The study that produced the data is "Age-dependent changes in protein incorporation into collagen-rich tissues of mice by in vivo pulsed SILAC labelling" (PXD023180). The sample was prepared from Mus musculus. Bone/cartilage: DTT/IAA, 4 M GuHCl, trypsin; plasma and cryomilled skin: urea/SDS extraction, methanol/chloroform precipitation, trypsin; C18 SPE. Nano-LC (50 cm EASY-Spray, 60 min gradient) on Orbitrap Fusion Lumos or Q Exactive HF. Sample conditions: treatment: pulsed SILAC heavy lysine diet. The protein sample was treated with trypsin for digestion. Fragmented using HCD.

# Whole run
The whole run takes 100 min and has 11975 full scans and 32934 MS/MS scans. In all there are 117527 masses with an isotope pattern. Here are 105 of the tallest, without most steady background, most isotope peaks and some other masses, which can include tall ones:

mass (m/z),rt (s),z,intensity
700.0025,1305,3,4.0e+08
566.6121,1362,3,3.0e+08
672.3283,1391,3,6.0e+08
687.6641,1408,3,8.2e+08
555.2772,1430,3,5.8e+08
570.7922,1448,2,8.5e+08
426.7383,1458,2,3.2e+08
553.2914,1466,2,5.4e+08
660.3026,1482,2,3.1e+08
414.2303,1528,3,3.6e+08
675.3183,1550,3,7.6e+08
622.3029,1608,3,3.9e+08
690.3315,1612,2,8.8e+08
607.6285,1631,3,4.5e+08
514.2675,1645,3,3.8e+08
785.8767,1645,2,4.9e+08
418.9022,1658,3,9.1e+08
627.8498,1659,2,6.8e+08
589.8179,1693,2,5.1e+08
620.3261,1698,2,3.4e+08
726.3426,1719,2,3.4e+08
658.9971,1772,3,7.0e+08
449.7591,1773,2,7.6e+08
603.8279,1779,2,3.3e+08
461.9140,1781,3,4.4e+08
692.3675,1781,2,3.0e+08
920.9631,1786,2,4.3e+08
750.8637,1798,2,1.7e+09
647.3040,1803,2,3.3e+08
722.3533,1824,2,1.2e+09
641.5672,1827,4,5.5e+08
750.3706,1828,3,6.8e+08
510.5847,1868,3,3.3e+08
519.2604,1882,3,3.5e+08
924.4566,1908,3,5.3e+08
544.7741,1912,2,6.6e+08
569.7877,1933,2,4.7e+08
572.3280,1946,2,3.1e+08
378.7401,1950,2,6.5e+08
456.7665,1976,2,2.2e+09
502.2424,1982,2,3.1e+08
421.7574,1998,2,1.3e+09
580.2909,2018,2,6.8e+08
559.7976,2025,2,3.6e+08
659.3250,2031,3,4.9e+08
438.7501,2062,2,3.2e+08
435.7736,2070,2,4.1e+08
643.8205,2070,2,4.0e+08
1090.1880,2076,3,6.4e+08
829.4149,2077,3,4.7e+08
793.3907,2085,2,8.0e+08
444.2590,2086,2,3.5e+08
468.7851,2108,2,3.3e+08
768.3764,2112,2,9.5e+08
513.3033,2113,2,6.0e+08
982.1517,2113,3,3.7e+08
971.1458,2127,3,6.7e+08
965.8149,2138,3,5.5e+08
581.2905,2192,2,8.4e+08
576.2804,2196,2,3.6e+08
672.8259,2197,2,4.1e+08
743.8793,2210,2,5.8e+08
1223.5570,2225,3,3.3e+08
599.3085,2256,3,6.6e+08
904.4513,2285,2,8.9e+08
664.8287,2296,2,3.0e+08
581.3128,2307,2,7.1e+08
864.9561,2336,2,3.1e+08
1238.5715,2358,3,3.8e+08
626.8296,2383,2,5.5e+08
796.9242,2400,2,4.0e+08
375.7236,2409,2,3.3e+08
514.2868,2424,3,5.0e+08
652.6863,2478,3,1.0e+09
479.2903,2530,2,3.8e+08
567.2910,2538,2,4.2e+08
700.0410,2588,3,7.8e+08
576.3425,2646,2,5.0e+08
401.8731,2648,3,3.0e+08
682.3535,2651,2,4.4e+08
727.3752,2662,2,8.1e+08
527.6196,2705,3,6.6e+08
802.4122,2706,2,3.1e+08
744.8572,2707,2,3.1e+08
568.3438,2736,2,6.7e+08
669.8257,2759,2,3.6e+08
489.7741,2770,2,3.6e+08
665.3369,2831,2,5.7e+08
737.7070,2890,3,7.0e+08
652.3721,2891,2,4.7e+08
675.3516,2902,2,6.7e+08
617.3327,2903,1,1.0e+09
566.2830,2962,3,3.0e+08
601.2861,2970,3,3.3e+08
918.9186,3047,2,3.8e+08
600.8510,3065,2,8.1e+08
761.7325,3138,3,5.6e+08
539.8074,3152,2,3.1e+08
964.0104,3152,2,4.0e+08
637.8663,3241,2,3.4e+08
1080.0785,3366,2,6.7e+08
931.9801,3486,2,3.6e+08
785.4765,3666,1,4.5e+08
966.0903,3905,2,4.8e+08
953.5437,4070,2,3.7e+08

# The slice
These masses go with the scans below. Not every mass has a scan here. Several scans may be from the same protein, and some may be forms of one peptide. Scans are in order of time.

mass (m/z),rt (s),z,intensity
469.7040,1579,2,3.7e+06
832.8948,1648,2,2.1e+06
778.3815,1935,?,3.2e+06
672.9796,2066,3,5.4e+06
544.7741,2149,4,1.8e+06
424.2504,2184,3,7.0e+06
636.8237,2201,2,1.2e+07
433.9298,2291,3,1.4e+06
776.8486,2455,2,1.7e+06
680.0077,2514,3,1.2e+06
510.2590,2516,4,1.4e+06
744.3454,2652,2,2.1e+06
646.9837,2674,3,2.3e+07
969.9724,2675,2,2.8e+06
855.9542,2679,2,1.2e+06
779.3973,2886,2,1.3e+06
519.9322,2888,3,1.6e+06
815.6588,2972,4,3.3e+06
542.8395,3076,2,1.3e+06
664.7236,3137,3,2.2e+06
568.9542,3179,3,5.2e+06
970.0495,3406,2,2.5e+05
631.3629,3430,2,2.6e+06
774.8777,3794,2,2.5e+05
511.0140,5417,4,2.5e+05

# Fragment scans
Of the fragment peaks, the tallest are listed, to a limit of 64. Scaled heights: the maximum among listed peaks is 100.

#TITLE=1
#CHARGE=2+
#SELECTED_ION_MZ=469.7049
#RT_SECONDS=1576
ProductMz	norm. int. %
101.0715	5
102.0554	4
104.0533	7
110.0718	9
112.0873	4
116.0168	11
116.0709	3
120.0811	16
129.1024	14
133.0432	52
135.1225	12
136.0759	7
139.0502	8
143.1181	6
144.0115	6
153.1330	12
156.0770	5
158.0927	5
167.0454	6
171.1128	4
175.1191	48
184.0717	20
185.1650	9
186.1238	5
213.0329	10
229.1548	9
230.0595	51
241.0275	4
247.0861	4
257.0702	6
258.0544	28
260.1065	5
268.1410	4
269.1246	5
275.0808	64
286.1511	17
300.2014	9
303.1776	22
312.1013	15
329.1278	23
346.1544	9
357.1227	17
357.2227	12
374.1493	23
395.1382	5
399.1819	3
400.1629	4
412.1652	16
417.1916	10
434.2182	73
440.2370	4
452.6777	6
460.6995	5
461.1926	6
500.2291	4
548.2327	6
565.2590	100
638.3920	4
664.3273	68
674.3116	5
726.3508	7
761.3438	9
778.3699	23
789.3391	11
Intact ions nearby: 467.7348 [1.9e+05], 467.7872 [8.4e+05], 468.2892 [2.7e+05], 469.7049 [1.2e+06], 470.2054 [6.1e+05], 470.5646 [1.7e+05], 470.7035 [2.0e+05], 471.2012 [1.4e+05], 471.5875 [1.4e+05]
Top candidate: C[Carbamidomethyl]NVMMQR
Match confidence: high, 99%
Ions assigned:
- 101.07: Q immonium
- 104.05: M immonium
- 112.09: R-NH3 immonium
- 133.04: a1
- 158.09: y1-NH3
- 175.12: y1
- 247.09: a2
- 257.07: b2-H2O
- 258.05: b2-NH3
- 260.11: int. MQ
- 275.08: b2
- 286.15: y2-NH3
- 303.18: y2
- 346.15: a3
- 357.12: b3-NH3
- 374.15: b3
- 417.19: y3-NH3
- 434.22: y3
- 460.70: precursor-H2O++
- 461.19: precursor-NH3++
- 548.23: y4-NH3
- 565.26: y4
- 664.33: y5
- 761.34: y6-NH3
- 778.37: y6

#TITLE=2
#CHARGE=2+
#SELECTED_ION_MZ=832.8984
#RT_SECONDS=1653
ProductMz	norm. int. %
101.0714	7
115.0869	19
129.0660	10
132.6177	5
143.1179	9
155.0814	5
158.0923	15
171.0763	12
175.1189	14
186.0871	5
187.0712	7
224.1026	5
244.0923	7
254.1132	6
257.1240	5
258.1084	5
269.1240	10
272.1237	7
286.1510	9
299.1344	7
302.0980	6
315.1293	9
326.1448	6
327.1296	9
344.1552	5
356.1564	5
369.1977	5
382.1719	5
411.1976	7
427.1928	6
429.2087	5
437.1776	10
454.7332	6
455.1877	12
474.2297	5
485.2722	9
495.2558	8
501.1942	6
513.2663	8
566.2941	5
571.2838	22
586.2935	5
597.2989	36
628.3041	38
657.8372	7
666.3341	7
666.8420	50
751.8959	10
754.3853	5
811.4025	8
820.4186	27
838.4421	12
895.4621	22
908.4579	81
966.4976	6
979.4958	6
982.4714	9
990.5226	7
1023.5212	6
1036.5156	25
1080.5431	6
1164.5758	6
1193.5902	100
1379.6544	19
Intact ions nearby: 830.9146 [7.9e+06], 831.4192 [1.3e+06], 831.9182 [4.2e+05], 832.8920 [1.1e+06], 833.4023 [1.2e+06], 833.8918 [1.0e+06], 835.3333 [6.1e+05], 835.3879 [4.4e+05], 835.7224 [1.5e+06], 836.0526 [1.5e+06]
Top candidate: ADDAGAAGGPGGPGGPGLGGR picked at isotope +1
Match confidence: low, 40%
Other possibilities: other (low, 60%)
Ions assigned:
- 158.09: y1-NH3
- 175.12: y1
- 187.07: b2
- 302.10: b3
- 501.19: b6

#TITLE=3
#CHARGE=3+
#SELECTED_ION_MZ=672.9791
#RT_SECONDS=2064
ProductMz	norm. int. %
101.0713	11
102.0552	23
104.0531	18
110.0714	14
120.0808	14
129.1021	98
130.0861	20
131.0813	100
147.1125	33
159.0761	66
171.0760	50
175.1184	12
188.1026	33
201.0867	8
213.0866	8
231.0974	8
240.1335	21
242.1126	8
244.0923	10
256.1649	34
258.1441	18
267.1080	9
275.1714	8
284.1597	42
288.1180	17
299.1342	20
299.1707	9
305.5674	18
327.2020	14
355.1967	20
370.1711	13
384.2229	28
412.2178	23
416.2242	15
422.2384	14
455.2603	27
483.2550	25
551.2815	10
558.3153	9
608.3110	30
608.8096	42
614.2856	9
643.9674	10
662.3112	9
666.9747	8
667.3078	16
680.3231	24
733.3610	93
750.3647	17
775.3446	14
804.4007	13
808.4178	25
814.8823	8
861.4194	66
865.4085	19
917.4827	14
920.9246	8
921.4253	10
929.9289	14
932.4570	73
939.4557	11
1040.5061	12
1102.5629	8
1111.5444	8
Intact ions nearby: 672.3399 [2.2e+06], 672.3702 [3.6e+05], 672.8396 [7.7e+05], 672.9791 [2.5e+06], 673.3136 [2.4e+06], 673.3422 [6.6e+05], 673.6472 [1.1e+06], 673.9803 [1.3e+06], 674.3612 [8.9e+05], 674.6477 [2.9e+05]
Top candidate: SAETEKEMATMKEEFQK
Match confidence: high, 99%
Ions assigned:
- 101.07: Q immonium
- 102.06: E immonium
- 104.05: M immonium
- 120.08: F immonium
- 129.10: y1-H2O
- 130.09: y1-NH3
- 131.08: a2
- 147.11: y1
- 159.08: b2
- 258.14: y2-NH3
- 275.17: y2
- 288.12: b3
- 422.24: y3
- 551.28: y4
- 643.97: y16+++
- 662.31: y5-H2O
- 666.97: precursor-H2O+++
- 667.31: precursor-NH3+++
- 680.32: y5
- 750.36: y12++
- 775.34: b7
- 808.42: y6
- 814.88: y13++
- 865.41: y14++
- 920.92: y15-H2O++
- 921.43: y15-H2O++ M+1
- 929.93: y15++
- 939.46: y7
- 1040.51: y8
- 1111.54: y9

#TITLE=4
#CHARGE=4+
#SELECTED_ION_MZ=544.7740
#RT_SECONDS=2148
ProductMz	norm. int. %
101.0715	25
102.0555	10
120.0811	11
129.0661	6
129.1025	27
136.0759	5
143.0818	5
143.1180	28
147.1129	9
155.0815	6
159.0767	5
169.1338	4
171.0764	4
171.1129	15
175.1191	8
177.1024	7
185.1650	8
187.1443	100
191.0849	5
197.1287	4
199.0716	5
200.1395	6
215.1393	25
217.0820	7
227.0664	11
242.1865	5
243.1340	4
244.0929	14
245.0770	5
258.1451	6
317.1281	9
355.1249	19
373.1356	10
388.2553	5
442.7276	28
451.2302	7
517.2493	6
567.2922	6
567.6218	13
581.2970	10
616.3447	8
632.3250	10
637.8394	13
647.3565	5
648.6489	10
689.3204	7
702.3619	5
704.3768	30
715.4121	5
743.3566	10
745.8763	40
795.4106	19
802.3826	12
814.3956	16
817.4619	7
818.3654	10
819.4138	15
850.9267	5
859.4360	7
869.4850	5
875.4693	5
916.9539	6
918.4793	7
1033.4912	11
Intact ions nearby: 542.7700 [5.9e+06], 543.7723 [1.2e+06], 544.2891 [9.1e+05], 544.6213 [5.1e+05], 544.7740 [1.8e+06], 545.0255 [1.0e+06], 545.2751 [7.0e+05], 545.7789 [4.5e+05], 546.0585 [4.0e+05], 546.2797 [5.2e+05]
Top candidate: TLEDQVSELKSKEEEQQR
Match confidence: high, 99%
Ions assigned:
- 101.07: Q immonium
- 102.06: E immonium
- 175.12: y1
- 187.14: a2
- 197.13: b2-H2O
- 215.14: b2
- 355.12: int. EDQ-H2O
- 373.14: int. EDQ
- 517.25: y8++
- 581.30: y9++
- 637.84: y10++
- 689.32: y5
- 702.36: y11++
- 745.88: y12++
- 795.41: y13++
- 818.37: y6
- 850.93: y14-NH3++
- 859.44: y14++
- 916.95: y15++
- 1033.49: y8

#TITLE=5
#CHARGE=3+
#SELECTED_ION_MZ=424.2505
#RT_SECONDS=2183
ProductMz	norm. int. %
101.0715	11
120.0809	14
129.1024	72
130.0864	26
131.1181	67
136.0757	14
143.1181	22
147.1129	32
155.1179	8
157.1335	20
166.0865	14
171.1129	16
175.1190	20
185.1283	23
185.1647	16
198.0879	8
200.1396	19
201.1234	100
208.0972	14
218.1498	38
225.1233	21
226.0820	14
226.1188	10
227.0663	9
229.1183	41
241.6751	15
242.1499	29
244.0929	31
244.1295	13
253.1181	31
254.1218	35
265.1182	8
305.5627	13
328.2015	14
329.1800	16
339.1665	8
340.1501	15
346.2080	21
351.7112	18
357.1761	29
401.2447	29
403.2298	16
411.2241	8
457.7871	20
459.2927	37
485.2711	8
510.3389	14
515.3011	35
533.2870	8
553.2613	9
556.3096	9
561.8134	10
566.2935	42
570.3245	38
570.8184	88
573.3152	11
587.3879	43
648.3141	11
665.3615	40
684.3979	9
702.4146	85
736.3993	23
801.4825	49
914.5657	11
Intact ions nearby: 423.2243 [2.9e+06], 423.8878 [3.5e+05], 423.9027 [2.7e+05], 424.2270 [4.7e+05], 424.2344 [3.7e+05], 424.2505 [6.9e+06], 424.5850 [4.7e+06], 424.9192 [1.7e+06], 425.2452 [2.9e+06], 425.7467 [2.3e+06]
Top candidate: LQDLVDKLQAK
Match confidence: high, 99%
Ions assigned:
- 101.07: Q immonium
- 129.10: y1-H2O
- 130.09: y1-NH3
- 147.11: y1
- 200.14: y2-H2O
- 201.12: y2-NH3
- 218.15: y2
- 225.12: b2-NH3
- 229.12: int. DL
- 242.15: b2
- 244.09: int. QD
- 244.13: int. DK
- 329.18: a3
- 339.17: b3-H2O
- 340.15: b3-NH3
- 346.21: y3
- 351.71: y6++
- 357.18: b3
- 401.24: y7++
- 457.79: y8++
- 459.29: y4
- 485.27: int. DKLQ
- 515.30: y9++
- 570.32: y10-H2O++
- 570.82: y10-NH3++
- 587.39: y5
- 684.40: y6-H2O
- 702.41: y6
- 801.48: y7
- 914.57: y8
Probable co-eluting peptide: LAVYIDR (2+, m/z 425.25): y1 175.12, b2 185.13, y3 403.23, y4 566.29, y5 665.36, y6 736.40

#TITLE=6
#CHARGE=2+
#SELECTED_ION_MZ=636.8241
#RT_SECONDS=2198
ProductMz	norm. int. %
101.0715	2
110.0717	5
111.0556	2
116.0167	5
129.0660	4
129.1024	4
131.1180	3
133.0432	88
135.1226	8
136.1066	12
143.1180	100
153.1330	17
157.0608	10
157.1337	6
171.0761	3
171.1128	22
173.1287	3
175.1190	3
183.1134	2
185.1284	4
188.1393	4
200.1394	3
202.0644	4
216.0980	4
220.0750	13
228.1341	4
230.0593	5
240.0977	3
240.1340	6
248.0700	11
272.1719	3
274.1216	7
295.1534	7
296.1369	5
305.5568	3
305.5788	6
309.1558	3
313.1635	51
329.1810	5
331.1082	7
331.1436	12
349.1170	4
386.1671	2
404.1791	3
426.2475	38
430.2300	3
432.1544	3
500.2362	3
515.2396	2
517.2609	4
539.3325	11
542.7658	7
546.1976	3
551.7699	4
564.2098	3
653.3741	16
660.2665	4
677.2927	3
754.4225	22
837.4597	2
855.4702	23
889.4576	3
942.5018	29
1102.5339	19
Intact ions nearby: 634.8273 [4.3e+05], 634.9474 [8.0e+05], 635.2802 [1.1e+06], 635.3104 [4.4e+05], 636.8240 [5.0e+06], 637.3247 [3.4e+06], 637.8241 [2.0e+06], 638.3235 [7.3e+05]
Top candidate: GIC[Carbamidomethyl]STTNILC[Carbamidomethyl]K[Label:13C(6)]
Match confidence: high, 99%
Ions assigned:
- 133.04: C(cam) immonium
- 135.12: y1-H2O
- 136.11: y1-NH3
- 143.12: a2
- 153.13: y1
- 171.11: b2
- 200.14: int. NI-CO
- 216.10: int. TN
- 220.08: int. C[Carbamidomethyl]S-CO
- 228.13: int. NI
- 230.06: int. C[Carbamidomethyl]S-H2O
- 248.07: int. C[Carbamidomethyl]S
- 274.12: int. IC[Carbamidomethyl]
- 295.15: y2-H2O
- 296.14: y2-NH3
- 313.16: y2
- 329.18: int. TNI
- 331.11: int. C[Carbamidomethyl]ST-H2O
- 331.14: b3
- 349.12: int. C[Carbamidomethyl]ST
- 404.18: int. STTN
- 426.25: y3
- 430.23: int. TTNI
- 539.33: y4
- 542.77: y9-H2O++
- 551.77: y9++
- 653.37: y5
- 754.42: y6
- 837.46: y7-H2O
- 855.47: y7
- 942.50: y8
- 1102.53: y9

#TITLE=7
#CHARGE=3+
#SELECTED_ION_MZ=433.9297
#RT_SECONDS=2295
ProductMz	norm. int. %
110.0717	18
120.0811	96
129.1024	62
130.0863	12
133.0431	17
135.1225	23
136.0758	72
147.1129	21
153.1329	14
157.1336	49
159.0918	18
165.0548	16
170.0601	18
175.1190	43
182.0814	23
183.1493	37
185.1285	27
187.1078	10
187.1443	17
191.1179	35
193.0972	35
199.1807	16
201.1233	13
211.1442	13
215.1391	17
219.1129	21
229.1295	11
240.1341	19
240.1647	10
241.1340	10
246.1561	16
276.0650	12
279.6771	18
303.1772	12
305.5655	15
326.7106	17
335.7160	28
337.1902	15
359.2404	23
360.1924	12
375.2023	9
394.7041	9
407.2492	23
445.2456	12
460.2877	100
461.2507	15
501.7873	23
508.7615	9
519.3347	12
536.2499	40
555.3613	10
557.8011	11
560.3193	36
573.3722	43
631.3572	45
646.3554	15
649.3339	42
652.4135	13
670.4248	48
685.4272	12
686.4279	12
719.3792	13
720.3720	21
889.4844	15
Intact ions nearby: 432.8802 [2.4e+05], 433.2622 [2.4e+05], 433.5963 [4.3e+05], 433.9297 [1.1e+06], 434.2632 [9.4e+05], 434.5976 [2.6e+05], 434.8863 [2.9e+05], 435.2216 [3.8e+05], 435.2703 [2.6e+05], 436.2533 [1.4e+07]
Top candidate: LAILGIHNEVSK[Label:13C(6)]
Match confidence: medium, 75%
Other possibilities: other (very low, 25%)
Ions assigned:
- 110.07: H immonium
- 135.12: y1-H2O
- 153.13: y1
- 157.13: a2
- 185.13: b2
- 240.16: y2
- 360.19: y6++
- 445.25: y8++
- 501.79: y9++
- 719.38: y6
- 889.48: y8

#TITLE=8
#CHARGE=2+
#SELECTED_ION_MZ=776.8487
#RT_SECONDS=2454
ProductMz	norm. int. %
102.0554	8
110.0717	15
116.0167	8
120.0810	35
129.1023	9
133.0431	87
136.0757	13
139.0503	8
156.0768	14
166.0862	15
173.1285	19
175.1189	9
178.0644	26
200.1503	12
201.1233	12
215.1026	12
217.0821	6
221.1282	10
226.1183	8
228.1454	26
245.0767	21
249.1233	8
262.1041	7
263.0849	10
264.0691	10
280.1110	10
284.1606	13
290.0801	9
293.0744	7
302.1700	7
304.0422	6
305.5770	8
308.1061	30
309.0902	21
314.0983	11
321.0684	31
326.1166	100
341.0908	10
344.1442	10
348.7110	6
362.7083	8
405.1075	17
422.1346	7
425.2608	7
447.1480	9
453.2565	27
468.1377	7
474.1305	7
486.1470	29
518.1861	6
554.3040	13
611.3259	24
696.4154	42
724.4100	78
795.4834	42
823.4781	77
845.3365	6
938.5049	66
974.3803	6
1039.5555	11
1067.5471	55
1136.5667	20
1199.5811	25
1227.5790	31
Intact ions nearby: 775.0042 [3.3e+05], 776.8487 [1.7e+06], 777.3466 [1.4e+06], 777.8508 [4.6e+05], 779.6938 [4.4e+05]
Top candidate: RAPQTGIVDEC[Carbamidomethyl]C[Carbamidomethyl]F
Match confidence: high, 99%
Ions assigned:
- 102.06: E immonium
- 120.08: F immonium
- 133.04: C(cam) immonium
- 166.09: y1
- 200.15: a2
- 215.10: int. VD
- 217.08: int. DE-CO
- 226.12: int. PQ
- 228.15: b2
- 245.08: int. DE
- 290.08: int. EC[Carbamidomethyl]
- 293.07: int. C[Carbamidomethyl]C[Carbamidomethyl]-CO
- 308.11: y2-H2O
- 321.07: int. C[Carbamidomethyl]C[Carbamidomethyl]
- 326.12: y2
- 344.14: int. VDE
- 362.71: b7++
- 405.11: int. DEC[Carbamidomethyl]
- 425.26: a4
- 453.26: b4
- 468.14: y3-H2O
- 486.15: y3
- 554.30: b5
- 611.33: b6
- 696.42: a7
- 724.41: b7
- 795.48: a8
- 823.48: b8
- 938.50: b9
- 1039.56: a10
- 1067.55: b10
- 1199.58: a11
- 1227.58: b11

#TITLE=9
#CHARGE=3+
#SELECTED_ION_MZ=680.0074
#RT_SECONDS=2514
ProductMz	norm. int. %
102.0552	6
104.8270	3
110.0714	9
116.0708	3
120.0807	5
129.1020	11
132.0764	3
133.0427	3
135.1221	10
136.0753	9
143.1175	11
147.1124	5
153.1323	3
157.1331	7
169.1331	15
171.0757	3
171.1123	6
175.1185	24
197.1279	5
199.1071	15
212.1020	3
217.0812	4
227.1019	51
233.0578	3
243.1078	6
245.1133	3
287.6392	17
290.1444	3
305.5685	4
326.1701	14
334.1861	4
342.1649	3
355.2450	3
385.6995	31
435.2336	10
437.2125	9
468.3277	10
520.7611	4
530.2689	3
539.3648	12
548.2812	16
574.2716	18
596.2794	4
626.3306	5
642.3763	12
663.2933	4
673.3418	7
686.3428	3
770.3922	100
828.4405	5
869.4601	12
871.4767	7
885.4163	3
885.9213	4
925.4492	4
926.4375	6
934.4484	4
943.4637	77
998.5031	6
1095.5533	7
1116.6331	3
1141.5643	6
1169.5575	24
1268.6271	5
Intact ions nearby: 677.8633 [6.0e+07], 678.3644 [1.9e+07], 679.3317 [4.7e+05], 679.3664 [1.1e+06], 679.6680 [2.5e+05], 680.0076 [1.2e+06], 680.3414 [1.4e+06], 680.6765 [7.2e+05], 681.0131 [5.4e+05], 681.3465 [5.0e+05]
Top candidate: RVVIACEGDPEVPVHFDR
Match confidence: fairly high, 90%
Ions assigned:
- 102.06: E immonium
- 110.07: H immonium
- 120.08: b2-NH3++
- 169.13: int. VP-CO
- 175.12: y1
- 197.13: int. VP
- 199.11: int. PE-CO
- 227.10: int. PE
- 233.06: int. CE
- 287.64: y4++
- 290.14: y2
- 326.17: int. PEV
- 334.19: int. PVH
- 355.25: b3
- 385.70: y6++
- 435.23: y7++
- 437.21: y3
- 468.33: b4
- 520.76: b10++
- 539.36: b5
- 548.28: y9++
- 574.27: y4
- 596.28: int. PVHFD
- 642.38: b6
- 673.34: y5
- 770.39: y6
- 828.44: b8
- 869.46: y7
- 925.45: b9-H2O
- 926.44: b9-NH3
- 943.46: b9
- 998.50: y8
- 1095.55: y9
- 1141.56: a11
- 1169.56: b11
- 1268.63: b12

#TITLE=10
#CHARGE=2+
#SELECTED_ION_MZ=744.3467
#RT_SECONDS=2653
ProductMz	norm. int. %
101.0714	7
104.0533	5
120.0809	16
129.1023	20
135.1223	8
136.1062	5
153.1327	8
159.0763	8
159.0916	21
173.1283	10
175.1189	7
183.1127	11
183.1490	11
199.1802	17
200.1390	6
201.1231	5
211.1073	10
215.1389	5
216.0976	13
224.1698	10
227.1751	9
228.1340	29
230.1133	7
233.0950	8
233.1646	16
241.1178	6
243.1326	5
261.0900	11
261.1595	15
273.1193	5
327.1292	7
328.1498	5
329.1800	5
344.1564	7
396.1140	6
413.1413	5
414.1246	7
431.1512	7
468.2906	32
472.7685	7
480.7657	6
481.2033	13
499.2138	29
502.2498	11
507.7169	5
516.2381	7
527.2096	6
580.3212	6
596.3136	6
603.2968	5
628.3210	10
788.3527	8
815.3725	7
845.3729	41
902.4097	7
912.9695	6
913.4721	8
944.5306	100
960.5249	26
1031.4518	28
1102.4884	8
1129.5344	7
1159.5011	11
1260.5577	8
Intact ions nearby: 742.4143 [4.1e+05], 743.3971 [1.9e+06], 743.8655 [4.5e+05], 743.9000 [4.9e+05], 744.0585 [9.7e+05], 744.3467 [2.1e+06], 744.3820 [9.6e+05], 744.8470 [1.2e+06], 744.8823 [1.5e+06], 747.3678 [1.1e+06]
Top candidate: LNTGAWGC[Carbamidomethyl]C[Carbamidomethyl]PFAK[Label:13C(6)]
Match confidence: high, 99%
Ions assigned:
- 120.08: F immonium
- 135.12: y1-H2O
- 136.11: y1-NH3
- 153.13: y1
- 159.09: W immonium
- 200.14: a2
- 211.11: b2-NH3
- 224.17: y2
- 228.13: b2
- 230.11: int. TGA
- 273.12: int. NTG
- 329.18: b3
- 344.16: int. NTGA
- 468.29: y4
- 507.72: y8-NH3++
- 628.32: y5
- 788.35: y6
- 845.37: y7
- 1031.45: y8
- 1102.49: y9
- 1159.50: y10
- 1260.56: y11

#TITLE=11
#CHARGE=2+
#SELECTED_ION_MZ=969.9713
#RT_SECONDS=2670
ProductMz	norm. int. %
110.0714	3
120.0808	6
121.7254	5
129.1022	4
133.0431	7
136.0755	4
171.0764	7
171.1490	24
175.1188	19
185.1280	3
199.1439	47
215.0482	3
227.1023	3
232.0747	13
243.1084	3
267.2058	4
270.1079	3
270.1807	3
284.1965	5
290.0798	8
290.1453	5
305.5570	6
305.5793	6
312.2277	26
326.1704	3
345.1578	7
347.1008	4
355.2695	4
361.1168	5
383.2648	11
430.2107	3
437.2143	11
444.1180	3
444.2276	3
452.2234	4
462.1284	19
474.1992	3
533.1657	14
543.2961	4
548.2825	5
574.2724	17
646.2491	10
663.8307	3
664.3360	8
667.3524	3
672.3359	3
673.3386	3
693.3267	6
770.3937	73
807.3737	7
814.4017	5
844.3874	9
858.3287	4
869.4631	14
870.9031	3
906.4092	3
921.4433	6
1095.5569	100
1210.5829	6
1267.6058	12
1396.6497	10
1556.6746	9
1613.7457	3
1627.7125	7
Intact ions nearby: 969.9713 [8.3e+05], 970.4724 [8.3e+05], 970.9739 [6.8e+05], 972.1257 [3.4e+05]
Relative to scan 9, the neutral mass is about 99.07 Da lighter. The peaks in common include that scan's y2, y3, y4, y5, y6, y7, y9 and y9++. Moved by the same mass: that scan's b6 to 543.30 (b5 here), b9 to 844.39 (b8 here).
Top candidate: VVIAC[Carbamidomethyl]EGDPEVPVHFDR
Match confidence: high, 99%
Ions assigned:
- 110.07: H immonium
- 120.08: F immonium
- 133.04: C(cam) immonium
- 171.15: a2
- 175.12: y1
- 185.13: int. IA
- 199.14: b2
- 227.10: int. PE
- 232.07: int. AC[Carbamidomethyl]
- 270.11: int. GDP
- 284.20: int. VIA
- 290.08: int. C[Carbamidomethyl]E
- 290.15: y2
- 312.23: b3
- 326.17: int. PEV
- 345.16: int. IAC[Carbamidomethyl]
- 347.10: int. C[Carbamidomethyl]EG
- 355.27: a4
- 361.12: int. AC[Carbamidomethyl]E
- 383.26: b4
- 437.21: y3
- 444.23: int. VIAC[Carbamidomethyl]
- 462.13: int. C[Carbamidomethyl]EGD
- 474.20: int. IAC[Carbamidomethyl]E
- 543.30: b5
- 548.28: y9++
- 574.27: y4
- 672.34: b6
- 673.34: y5
- 770.39: y6
- 844.39: b8
- 869.46: y7
- 870.90: y15++
- 1095.56: y9
- 1210.58: y10
- 1267.61: y11
- 1396.65: y12
- 1556.67: y13
- 1627.71: y14

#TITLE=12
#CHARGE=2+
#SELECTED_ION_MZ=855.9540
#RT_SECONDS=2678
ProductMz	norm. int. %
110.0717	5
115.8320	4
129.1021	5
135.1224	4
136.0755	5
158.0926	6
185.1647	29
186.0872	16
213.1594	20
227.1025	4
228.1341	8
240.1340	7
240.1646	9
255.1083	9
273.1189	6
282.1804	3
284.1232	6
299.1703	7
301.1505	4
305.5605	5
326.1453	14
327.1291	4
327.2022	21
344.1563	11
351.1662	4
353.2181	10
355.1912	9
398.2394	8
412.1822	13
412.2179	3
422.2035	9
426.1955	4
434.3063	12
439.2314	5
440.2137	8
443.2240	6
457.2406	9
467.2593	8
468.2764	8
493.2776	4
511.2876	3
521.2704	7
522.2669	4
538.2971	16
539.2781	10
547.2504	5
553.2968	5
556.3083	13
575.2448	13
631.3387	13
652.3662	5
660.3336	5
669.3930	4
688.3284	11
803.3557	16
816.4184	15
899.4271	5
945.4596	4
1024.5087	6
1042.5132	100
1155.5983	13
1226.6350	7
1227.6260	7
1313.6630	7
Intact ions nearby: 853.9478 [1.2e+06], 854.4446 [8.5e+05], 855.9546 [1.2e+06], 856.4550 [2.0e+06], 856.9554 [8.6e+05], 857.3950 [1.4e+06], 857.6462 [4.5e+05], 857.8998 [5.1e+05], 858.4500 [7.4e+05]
Top candidate: VLNASAIPEGQYIDSK[Label:13C(6)]
Match confidence: high, 99%
Ions assigned:
- 135.12: y1-H2O
- 136.08: Y immonium
- 158.09: int. NA-CO
- 185.16: a2
- 186.09: int. NA
- 213.16: b2
- 227.10: int. PE
- 228.13: int. LN
- 240.16: y2
- 255.11: int. NAS-H2O
- 273.12: int. NAS
- 282.18: int. AIP
- 284.12: int. PEG
- 299.17: int. LNA
- 327.20: b3
- 344.16: int. NASA
- 355.19: y3
- 398.24: b4
- 412.18: int. PEGQ
- 467.26: b5-H2O
- 468.28: y4
- 538.30: b6-H2O
- 539.28: b6-NH3
- 556.31: b6
- 575.24: int. PEGQY
- 631.34: y5
- 652.37: b7-NH3
- 669.39: b7
- 688.33: int. PEGQYI
- 816.42: y7
- 945.46: y8
- 1024.51: y9-H2O
- 1042.51: y9
- 1155.60: y10
- 1226.64: y11
- 1313.66: y12

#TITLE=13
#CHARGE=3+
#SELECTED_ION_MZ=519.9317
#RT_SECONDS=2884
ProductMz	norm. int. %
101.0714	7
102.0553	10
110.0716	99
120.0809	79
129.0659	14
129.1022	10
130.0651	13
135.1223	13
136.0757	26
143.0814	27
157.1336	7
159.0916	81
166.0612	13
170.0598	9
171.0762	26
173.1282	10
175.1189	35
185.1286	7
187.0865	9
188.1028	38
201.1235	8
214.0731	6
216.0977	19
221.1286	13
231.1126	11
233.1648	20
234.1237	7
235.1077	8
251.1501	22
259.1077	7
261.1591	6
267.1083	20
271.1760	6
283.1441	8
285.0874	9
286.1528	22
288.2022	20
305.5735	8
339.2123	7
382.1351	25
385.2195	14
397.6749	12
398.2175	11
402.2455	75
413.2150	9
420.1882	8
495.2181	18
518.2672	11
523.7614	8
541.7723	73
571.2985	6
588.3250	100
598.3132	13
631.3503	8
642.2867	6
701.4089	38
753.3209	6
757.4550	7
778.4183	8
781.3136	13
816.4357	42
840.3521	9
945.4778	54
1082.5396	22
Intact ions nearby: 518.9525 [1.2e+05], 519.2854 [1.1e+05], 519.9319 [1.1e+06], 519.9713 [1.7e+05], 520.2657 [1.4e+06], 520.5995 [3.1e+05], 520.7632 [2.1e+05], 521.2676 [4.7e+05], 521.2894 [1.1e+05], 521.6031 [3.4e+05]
Top candidate: NTFIHEDIWNIR
Match confidence: high, 99%
Ions assigned:
- 102.06: E immonium
- 110.07: H immonium
- 120.08: F immonium
- 159.09: W immonium
- 175.12: y1
- 188.10: a2
- 216.10: b2
- 233.16: int. FI-CO
- 251.15: int. IH
- 261.16: int. FI
- 267.11: int. HE
- 271.18: y2-NH3
- 286.15: y4-NH3++
- 288.20: y2
- 382.14: int. HED
- 385.22: y3-NH3
- 398.22: int. FIH
- 402.25: y3
- 420.19: b7-H2O++
- 495.22: int. IHED
- 541.77: y8++
- 571.30: y4-NH3
- 588.33: y4
- 598.31: y9++
- 701.41: y5
- 816.44: y6
- 840.35: b7-NH3
- 945.48: y7
- 1082.54: y8

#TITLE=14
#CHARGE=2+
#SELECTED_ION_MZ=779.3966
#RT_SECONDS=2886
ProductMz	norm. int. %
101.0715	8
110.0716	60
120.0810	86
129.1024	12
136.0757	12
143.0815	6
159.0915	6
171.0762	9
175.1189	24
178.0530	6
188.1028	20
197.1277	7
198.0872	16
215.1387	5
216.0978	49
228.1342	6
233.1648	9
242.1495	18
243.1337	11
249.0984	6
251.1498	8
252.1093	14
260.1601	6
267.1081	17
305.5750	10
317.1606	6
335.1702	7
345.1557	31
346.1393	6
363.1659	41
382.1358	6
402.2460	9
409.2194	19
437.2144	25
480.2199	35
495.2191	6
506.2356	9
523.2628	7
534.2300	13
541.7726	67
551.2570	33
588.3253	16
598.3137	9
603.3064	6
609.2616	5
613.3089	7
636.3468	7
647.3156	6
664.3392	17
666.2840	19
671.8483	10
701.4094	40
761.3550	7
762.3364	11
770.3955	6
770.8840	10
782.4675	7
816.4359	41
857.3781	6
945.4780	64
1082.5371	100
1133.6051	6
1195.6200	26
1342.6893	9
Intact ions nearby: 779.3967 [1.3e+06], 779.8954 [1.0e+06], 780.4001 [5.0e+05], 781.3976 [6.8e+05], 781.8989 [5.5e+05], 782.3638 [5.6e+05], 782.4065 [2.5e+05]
The same neutral mass as scan 13, in a different charge state and at about the same time. The peaks in common include scan 13's y3, y4, y5, y6, y7, y8, y8++ and y9++.
Top candidate: NTFIHEDIWNIR
Match confidence: high, 99%
Ions assigned:
- 110.07: H immonium
- 120.08: F immonium
- 159.09: W immonium
- 175.12: y1
- 188.10: a2
- 198.09: b2-H2O
- 216.10: b2
- 228.13: int. NI
- 249.10: int. HE-H2O
- 251.15: int. IH
- 267.11: int. HE
- 335.17: a3
- 345.16: b3-H2O
- 346.14: b3-NH3
- 363.17: b3
- 382.14: int. HED
- 402.25: y3
- 495.22: int. IHED
- 541.77: y8++
- 588.33: y4
- 598.31: y9++
- 613.31: b5
- 671.85: y10++
- 701.41: y5
- 770.40: precursor-H2O++
- 770.88: precursor-NH3++
- 816.44: y6
- 857.38: b7
- 945.48: y7
- 1082.54: y8
- 1195.62: y9
- 1342.69: y10

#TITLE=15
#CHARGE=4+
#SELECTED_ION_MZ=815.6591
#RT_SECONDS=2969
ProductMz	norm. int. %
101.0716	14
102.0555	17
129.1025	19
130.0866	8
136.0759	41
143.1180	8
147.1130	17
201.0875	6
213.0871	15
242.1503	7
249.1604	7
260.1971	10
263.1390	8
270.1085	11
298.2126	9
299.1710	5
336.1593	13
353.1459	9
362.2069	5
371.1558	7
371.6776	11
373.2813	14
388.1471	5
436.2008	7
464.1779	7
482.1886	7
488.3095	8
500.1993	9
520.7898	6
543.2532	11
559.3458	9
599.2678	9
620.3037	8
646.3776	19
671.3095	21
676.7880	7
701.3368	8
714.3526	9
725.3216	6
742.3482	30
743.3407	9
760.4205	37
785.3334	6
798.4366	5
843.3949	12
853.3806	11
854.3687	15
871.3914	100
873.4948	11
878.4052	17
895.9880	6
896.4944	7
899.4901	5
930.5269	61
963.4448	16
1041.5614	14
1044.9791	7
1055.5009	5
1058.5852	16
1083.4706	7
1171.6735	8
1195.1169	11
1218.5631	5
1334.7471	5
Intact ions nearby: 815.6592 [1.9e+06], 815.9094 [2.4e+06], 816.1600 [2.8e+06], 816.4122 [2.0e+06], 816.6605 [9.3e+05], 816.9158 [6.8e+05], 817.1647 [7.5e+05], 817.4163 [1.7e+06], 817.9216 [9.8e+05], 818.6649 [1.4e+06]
Top candidate: QREEQAEPDGTEVADKAAYLQGLNSADLLK
Match confidence: high, 99%
Ions assigned:
- 101.07: a1
- 102.06: E immonium
- 129.10: y1-H2O
- 130.09: y1-NH3
- 136.08: Y immonium
- 147.11: y1
- 201.09: int. AE
- 213.09: int. PD
- 242.15: int. LQ
- 260.20: y2
- 270.11: int. PDG
- 299.17: int. LQG
- 336.16: b5++
- 371.16: int. PDGT
- 371.68: b6++
- 373.28: y3
- 388.15: int. NSAD
- 436.20: b7++
- 488.31: y4
- 500.20: int. PDGTE
- 520.79: y10-H2O++
- 543.25: b4
- 559.35: y5
- 599.27: int. PDGTEV
- 646.38: y6
- 671.31: b5
- 676.79: b12-H2O++
- 714.35: a6
- 725.32: b6-NH3
- 742.35: b6
- 760.42: y7
- 843.39: a7
- 853.38: b7-H2O
- 854.37: b7-NH3
- 871.39: b7
- 895.99: y17++
- 896.49: y17++ M+1
- 930.53: y9
- 963.44: b18++
- 1041.56: y10-NH3
- 1044.98: b19++
- 1058.59: y10
- 1083.47: b9
- 1171.67: y11
- 1195.12: y23++

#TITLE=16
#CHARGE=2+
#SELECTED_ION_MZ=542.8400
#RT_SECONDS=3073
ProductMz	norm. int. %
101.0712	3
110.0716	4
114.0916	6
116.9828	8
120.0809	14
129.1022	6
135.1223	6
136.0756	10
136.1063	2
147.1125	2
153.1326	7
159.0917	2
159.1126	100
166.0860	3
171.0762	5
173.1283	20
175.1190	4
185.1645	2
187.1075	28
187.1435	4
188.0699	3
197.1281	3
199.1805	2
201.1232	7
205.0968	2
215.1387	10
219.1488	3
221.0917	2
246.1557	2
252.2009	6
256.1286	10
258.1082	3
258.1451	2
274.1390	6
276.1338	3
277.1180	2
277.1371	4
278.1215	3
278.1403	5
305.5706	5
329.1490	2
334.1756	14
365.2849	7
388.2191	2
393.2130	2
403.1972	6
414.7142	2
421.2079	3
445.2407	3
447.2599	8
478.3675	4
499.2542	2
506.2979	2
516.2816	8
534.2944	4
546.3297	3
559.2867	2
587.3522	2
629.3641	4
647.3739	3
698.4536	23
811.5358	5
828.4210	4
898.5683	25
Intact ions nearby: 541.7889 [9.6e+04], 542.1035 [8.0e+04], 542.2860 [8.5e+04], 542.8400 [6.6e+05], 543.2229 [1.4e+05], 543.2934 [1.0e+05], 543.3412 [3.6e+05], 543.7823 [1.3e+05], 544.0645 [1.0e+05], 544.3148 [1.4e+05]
Top candidate: SVSIGYLLVK[Label:13C(6)]
Match confidence: high, 99%
Ions assigned:
- 135.12: y1-H2O
- 136.08: Y immonium
- 136.11: y1-NH3
- 153.13: y1
- 159.11: a2
- 173.13: int. SI-CO
- 187.11: b2
- 201.12: int. SI
- 221.09: int. GY
- 252.20: y2
- 256.13: b3-H2O
- 258.15: int. SIG
- 274.14: b3
- 334.18: int. IGY
- 365.28: y3
- 421.21: int. SIGY
- 447.26: int. IGYL
- 478.37: y4
- 698.45: y6
- 811.54: y7
- 898.57: y8

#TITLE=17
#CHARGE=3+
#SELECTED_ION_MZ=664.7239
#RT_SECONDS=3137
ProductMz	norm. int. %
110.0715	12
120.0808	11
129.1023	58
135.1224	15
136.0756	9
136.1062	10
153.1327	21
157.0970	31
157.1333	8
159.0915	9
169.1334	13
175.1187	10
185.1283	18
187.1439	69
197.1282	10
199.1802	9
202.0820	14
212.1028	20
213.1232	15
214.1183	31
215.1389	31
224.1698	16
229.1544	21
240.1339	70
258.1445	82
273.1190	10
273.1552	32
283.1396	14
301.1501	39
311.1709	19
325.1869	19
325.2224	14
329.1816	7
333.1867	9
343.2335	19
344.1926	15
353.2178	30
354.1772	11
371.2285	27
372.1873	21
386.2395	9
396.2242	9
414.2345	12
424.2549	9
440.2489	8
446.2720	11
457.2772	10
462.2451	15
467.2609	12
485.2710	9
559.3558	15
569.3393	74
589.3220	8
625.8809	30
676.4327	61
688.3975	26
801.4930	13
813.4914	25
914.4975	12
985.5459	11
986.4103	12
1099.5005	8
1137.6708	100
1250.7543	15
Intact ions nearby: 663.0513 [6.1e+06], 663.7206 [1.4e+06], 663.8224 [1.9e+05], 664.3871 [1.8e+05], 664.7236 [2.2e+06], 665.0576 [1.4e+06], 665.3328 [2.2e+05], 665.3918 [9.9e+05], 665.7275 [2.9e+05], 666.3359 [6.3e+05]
Top candidate: GVTIASGGVLPNIHPELLAK[Label:13C(6)]
Match confidence: high, 99%
Ions assigned:
- 110.07: H immonium
- 129.10: a2
- 135.12: y1-H2O
- 136.11: y1-NH3
- 153.13: y1
- 157.10: b2
- 157.13: int. IA-CO
- 185.13: int. IA
- 187.14: int. TI-CO
- 197.13: int. TI-H2O
- 202.08: int. SGG
- 212.10: int. PN
- 214.12: int. GGV
- 215.14: int. TI
- 224.17: y2
- 240.13: b3-H2O
- 258.14: b3
- 273.12: int. ASGG
- 301.15: int. SGGV
- 325.19: int. LPN
- 329.18: int. IASG
- 343.23: a4
- 353.22: b4-H2O
- 371.23: b4
- 424.25: b5-H2O
- 462.25: int. PNIH
- 569.34: y10++
- 625.88: y11++
- 676.43: y6
- 813.49: y7
- 1137.67: y10
- 1250.75: y11

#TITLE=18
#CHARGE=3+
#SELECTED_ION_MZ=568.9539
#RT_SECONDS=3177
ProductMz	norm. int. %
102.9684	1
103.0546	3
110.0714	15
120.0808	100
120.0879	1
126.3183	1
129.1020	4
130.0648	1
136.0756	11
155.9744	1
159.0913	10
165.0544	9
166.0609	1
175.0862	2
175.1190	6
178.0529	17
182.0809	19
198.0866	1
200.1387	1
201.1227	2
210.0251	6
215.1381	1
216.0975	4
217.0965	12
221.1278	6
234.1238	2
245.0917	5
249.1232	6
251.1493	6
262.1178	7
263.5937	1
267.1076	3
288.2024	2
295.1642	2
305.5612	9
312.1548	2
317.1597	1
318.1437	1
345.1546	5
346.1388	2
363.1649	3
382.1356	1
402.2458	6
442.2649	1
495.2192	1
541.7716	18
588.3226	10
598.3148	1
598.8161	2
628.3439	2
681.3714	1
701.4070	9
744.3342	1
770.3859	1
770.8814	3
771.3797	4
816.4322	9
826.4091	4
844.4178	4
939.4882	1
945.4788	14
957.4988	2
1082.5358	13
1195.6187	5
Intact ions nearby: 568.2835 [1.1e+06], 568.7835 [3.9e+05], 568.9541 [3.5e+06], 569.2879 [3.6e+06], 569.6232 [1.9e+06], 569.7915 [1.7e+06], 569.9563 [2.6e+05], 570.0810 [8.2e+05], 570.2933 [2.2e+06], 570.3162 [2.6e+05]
Relative to scan 14, the neutral mass is about 147.06 Da heavier. Shared peaks include that scan's y4, y5, y6, y7, y8, y8++, y9 and y9++. Moved by the same mass: scan 14's b2 to 363.16 (b3 here).
Top candidate: FNTFIHEDIWNIR
Match confidence: high, 99%
Ions assigned:
- 110.07: H immonium
- 120.08: F immonium
- 159.09: W immonium
- 175.12: y1
- 198.09: int. NT-H2O
- 216.10: int. NT
- 221.13: int. TF-CO
- 234.12: a2
- 245.09: b2-NH3
- 249.12: int. TF
- 251.15: int. IH
- 262.12: b2
- 267.11: int. HE
- 288.20: y2
- 345.15: b3-H2O
- 346.14: b3-NH3
- 363.16: b3
- 382.14: int. HED
- 402.25: y3
- 495.22: int. IHED
- 541.77: y8++
- 588.32: y4
- 598.31: y9++
- 701.41: y5
- 770.39: y12-H2O++
- 770.88: y12-NH3++
- 771.38: y12-NH3++ M+1
- 816.43: y6
- 945.48: y7
- 1082.54: y8
- 1195.62: y9

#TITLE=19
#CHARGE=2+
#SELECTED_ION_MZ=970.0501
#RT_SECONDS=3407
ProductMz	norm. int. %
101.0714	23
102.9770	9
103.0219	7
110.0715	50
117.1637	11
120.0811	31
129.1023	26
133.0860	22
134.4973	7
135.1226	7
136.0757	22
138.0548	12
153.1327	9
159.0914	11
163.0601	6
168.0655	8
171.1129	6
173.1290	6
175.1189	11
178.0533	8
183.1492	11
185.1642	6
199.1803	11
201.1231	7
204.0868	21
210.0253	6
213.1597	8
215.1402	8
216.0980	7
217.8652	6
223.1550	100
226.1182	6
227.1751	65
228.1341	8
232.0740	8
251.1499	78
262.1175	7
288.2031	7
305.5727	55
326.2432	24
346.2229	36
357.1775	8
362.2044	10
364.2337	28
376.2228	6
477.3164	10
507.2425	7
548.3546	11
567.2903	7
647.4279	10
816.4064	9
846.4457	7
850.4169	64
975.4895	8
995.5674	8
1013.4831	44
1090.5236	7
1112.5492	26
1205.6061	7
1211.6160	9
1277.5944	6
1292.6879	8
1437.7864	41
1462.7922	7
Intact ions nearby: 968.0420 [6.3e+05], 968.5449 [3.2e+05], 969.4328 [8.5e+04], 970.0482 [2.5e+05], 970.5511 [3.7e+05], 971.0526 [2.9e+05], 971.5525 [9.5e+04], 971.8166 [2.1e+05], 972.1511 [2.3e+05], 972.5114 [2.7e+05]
Top candidate: HILLAVANDEELNQLLK[Label:13C(6)]
Match confidence: medium, 65%
Other possibilities: other (very low, 35%)
Ions assigned:
- 101.07: Q immonium
- 110.07: H immonium
- 135.12: y1-H2O
- 153.13: y1
- 223.16: a2
- 251.15: b2
- 346.22: b3-H2O
- 357.18: int. ELN
- 364.23: b3
- 477.32: b4
- 548.35: b5
- 647.43: b6
- 1205.61: b11
- 1292.69: y11
- 1462.79: y13

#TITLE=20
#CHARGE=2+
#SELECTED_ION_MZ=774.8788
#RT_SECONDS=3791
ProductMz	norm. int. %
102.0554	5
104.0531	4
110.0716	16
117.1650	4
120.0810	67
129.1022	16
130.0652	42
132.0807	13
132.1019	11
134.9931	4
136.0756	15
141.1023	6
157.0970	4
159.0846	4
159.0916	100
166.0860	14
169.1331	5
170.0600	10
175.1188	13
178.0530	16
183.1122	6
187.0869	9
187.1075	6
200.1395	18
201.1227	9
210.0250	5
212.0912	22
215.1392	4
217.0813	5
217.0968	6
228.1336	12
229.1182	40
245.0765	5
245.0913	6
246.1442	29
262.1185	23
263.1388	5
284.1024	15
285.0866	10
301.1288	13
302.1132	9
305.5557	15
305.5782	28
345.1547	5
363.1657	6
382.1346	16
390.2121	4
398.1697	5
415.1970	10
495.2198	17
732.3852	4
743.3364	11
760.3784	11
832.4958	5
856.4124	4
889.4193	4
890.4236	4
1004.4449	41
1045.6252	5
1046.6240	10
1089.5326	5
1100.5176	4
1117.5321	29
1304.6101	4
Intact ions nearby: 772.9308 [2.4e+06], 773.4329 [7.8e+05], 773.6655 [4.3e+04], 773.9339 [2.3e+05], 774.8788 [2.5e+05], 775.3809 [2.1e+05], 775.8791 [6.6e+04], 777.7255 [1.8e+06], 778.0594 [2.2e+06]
Relative to scan 18, the neutral mass is about 156.10 Da lighter. The peaks in common include that scan's b2 and b3. Moved by the same mass: scan 18's y2 to 132.10 (y1 here), y3 to 246.14 (y2 here).
Top candidate: FNTFIHEDIWNI
Match confidence: high, 99%
Ions assigned:
- 102.06: E immonium
- 110.07: H immonium
- 120.08: F immonium
- 132.10: y1
- 159.09: W immonium
- 217.08: int. ED-CO
- 228.13: y2-H2O
- 229.12: y2-NH3
- 245.08: int. ED
- 245.09: b2-NH3
- 246.14: y2
- 262.12: b2
- 301.13: int. WN
- 345.15: b3-H2O
- 363.17: b3
- 382.13: int. HED
- 415.20: y3-NH3
- 495.22: int. IHED
- 732.39: a6
- 760.38: b6
- 889.42: b7
- 890.42: b7 M+1
- 1004.44: b8
- 1089.53: a9
- 1117.53: b9

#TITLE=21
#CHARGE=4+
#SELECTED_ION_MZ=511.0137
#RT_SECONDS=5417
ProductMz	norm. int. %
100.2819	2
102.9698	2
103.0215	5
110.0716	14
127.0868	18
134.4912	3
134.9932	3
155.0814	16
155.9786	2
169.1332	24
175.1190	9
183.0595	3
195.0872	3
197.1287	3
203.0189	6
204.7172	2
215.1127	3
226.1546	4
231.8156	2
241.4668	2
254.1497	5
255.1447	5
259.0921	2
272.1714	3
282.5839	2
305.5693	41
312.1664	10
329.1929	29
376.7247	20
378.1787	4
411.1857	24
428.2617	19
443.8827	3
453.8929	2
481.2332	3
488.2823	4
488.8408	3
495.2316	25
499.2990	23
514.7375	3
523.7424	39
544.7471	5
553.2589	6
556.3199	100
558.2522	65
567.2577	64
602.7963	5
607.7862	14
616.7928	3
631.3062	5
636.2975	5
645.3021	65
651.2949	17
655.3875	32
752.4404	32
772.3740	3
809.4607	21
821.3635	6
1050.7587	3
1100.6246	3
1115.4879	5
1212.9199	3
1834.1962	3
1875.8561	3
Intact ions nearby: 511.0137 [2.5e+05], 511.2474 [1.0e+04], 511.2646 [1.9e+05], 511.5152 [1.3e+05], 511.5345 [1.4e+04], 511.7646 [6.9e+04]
Top candidate: unassigned

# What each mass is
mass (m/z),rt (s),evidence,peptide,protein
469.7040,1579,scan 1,C[Carbamidomethyl]NVMMQR,Rnase4
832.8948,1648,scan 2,ADDAGAAGGPGGPGGPGLGGR picked at isotope +1 (only a guess),"Rps2, if the peptide is right"
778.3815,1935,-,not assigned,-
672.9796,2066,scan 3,SAETEKEMATMKEEFQK,Myh2 (or a close relative)
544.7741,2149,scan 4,TLEDQVSELKSKEEEQQR,Myh2 (or a close relative)
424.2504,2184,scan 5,LQDLVDKLQAK,Myh2 (or a close relative)
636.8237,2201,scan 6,GIC[Carbamidomethyl]STTNILC[Carbamidomethyl]K[Label:13C(6)],Rnase4
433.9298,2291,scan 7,LAILGIHNEVSK[Label:13C(6)] (uncertain),"Actn1, if the peptide is right"
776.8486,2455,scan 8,RAPQTGIVDEC[Carbamidomethyl]C[Carbamidomethyl]F,Igf1
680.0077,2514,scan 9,RVVIACEGDPEVPVHFDR,Rnase4
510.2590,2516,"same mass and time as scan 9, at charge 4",RVVIACEGDPEVPVHFDR,Rnase4
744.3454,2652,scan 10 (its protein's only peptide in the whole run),LNTGAWGC[Carbamidomethyl]C[Carbamidomethyl]PFAK[Label:13C(6)],Grn (rests on one peptide)
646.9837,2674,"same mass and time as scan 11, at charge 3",VVIAC[Carbamidomethyl]EGDPEVPVHFDR,Rnase4
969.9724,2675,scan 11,VVIAC[Carbamidomethyl]EGDPEVPVHFDR,Rnase4
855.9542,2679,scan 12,VLNASAIPEGQYIDSK[Label:13C(6)],Myh2
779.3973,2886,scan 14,NTFIHEDIWNIR,Rnase4
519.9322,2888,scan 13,NTFIHEDIWNIR,Rnase4
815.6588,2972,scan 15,QREEQAEPDGTEVADKAAYLQGLNSADLLK,Myh2
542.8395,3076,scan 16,SVSIGYLLVK[Label:13C(6)],Col4a2
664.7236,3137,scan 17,GVTIASGGVLPNIHPELLAK[Label:13C(6)],Macroh2a1
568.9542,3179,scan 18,FNTFIHEDIWNIR,Rnase4
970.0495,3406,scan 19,HILLAVANDEELNQLLK[Label:13C(6)] (uncertain),"Macroh2a1 (or a close relative), if the peptide is right"
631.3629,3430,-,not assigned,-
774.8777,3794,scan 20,FNTFIHEDIWNI,Rnase4
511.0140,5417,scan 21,not assigned,-

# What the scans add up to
- Scans 1, 6, 9, 11, 13, 14, 18 and 20: 7 peptides of Ribonuclease 4 (Rnase4, Q9JJH1). These scans cover residues 54-60, 71-94 and 131-148 of its 148 residues.
- Scans 3, 4, 5, 12 and 15: 5 peptides of Myosin-2 (Myh2, G3UW82). These scans cover residues 371-400, 731-746, 849-865, 1258-1275 and 1871-1881 of its 1942 residues. 3 of the peptides could also come from a close relative.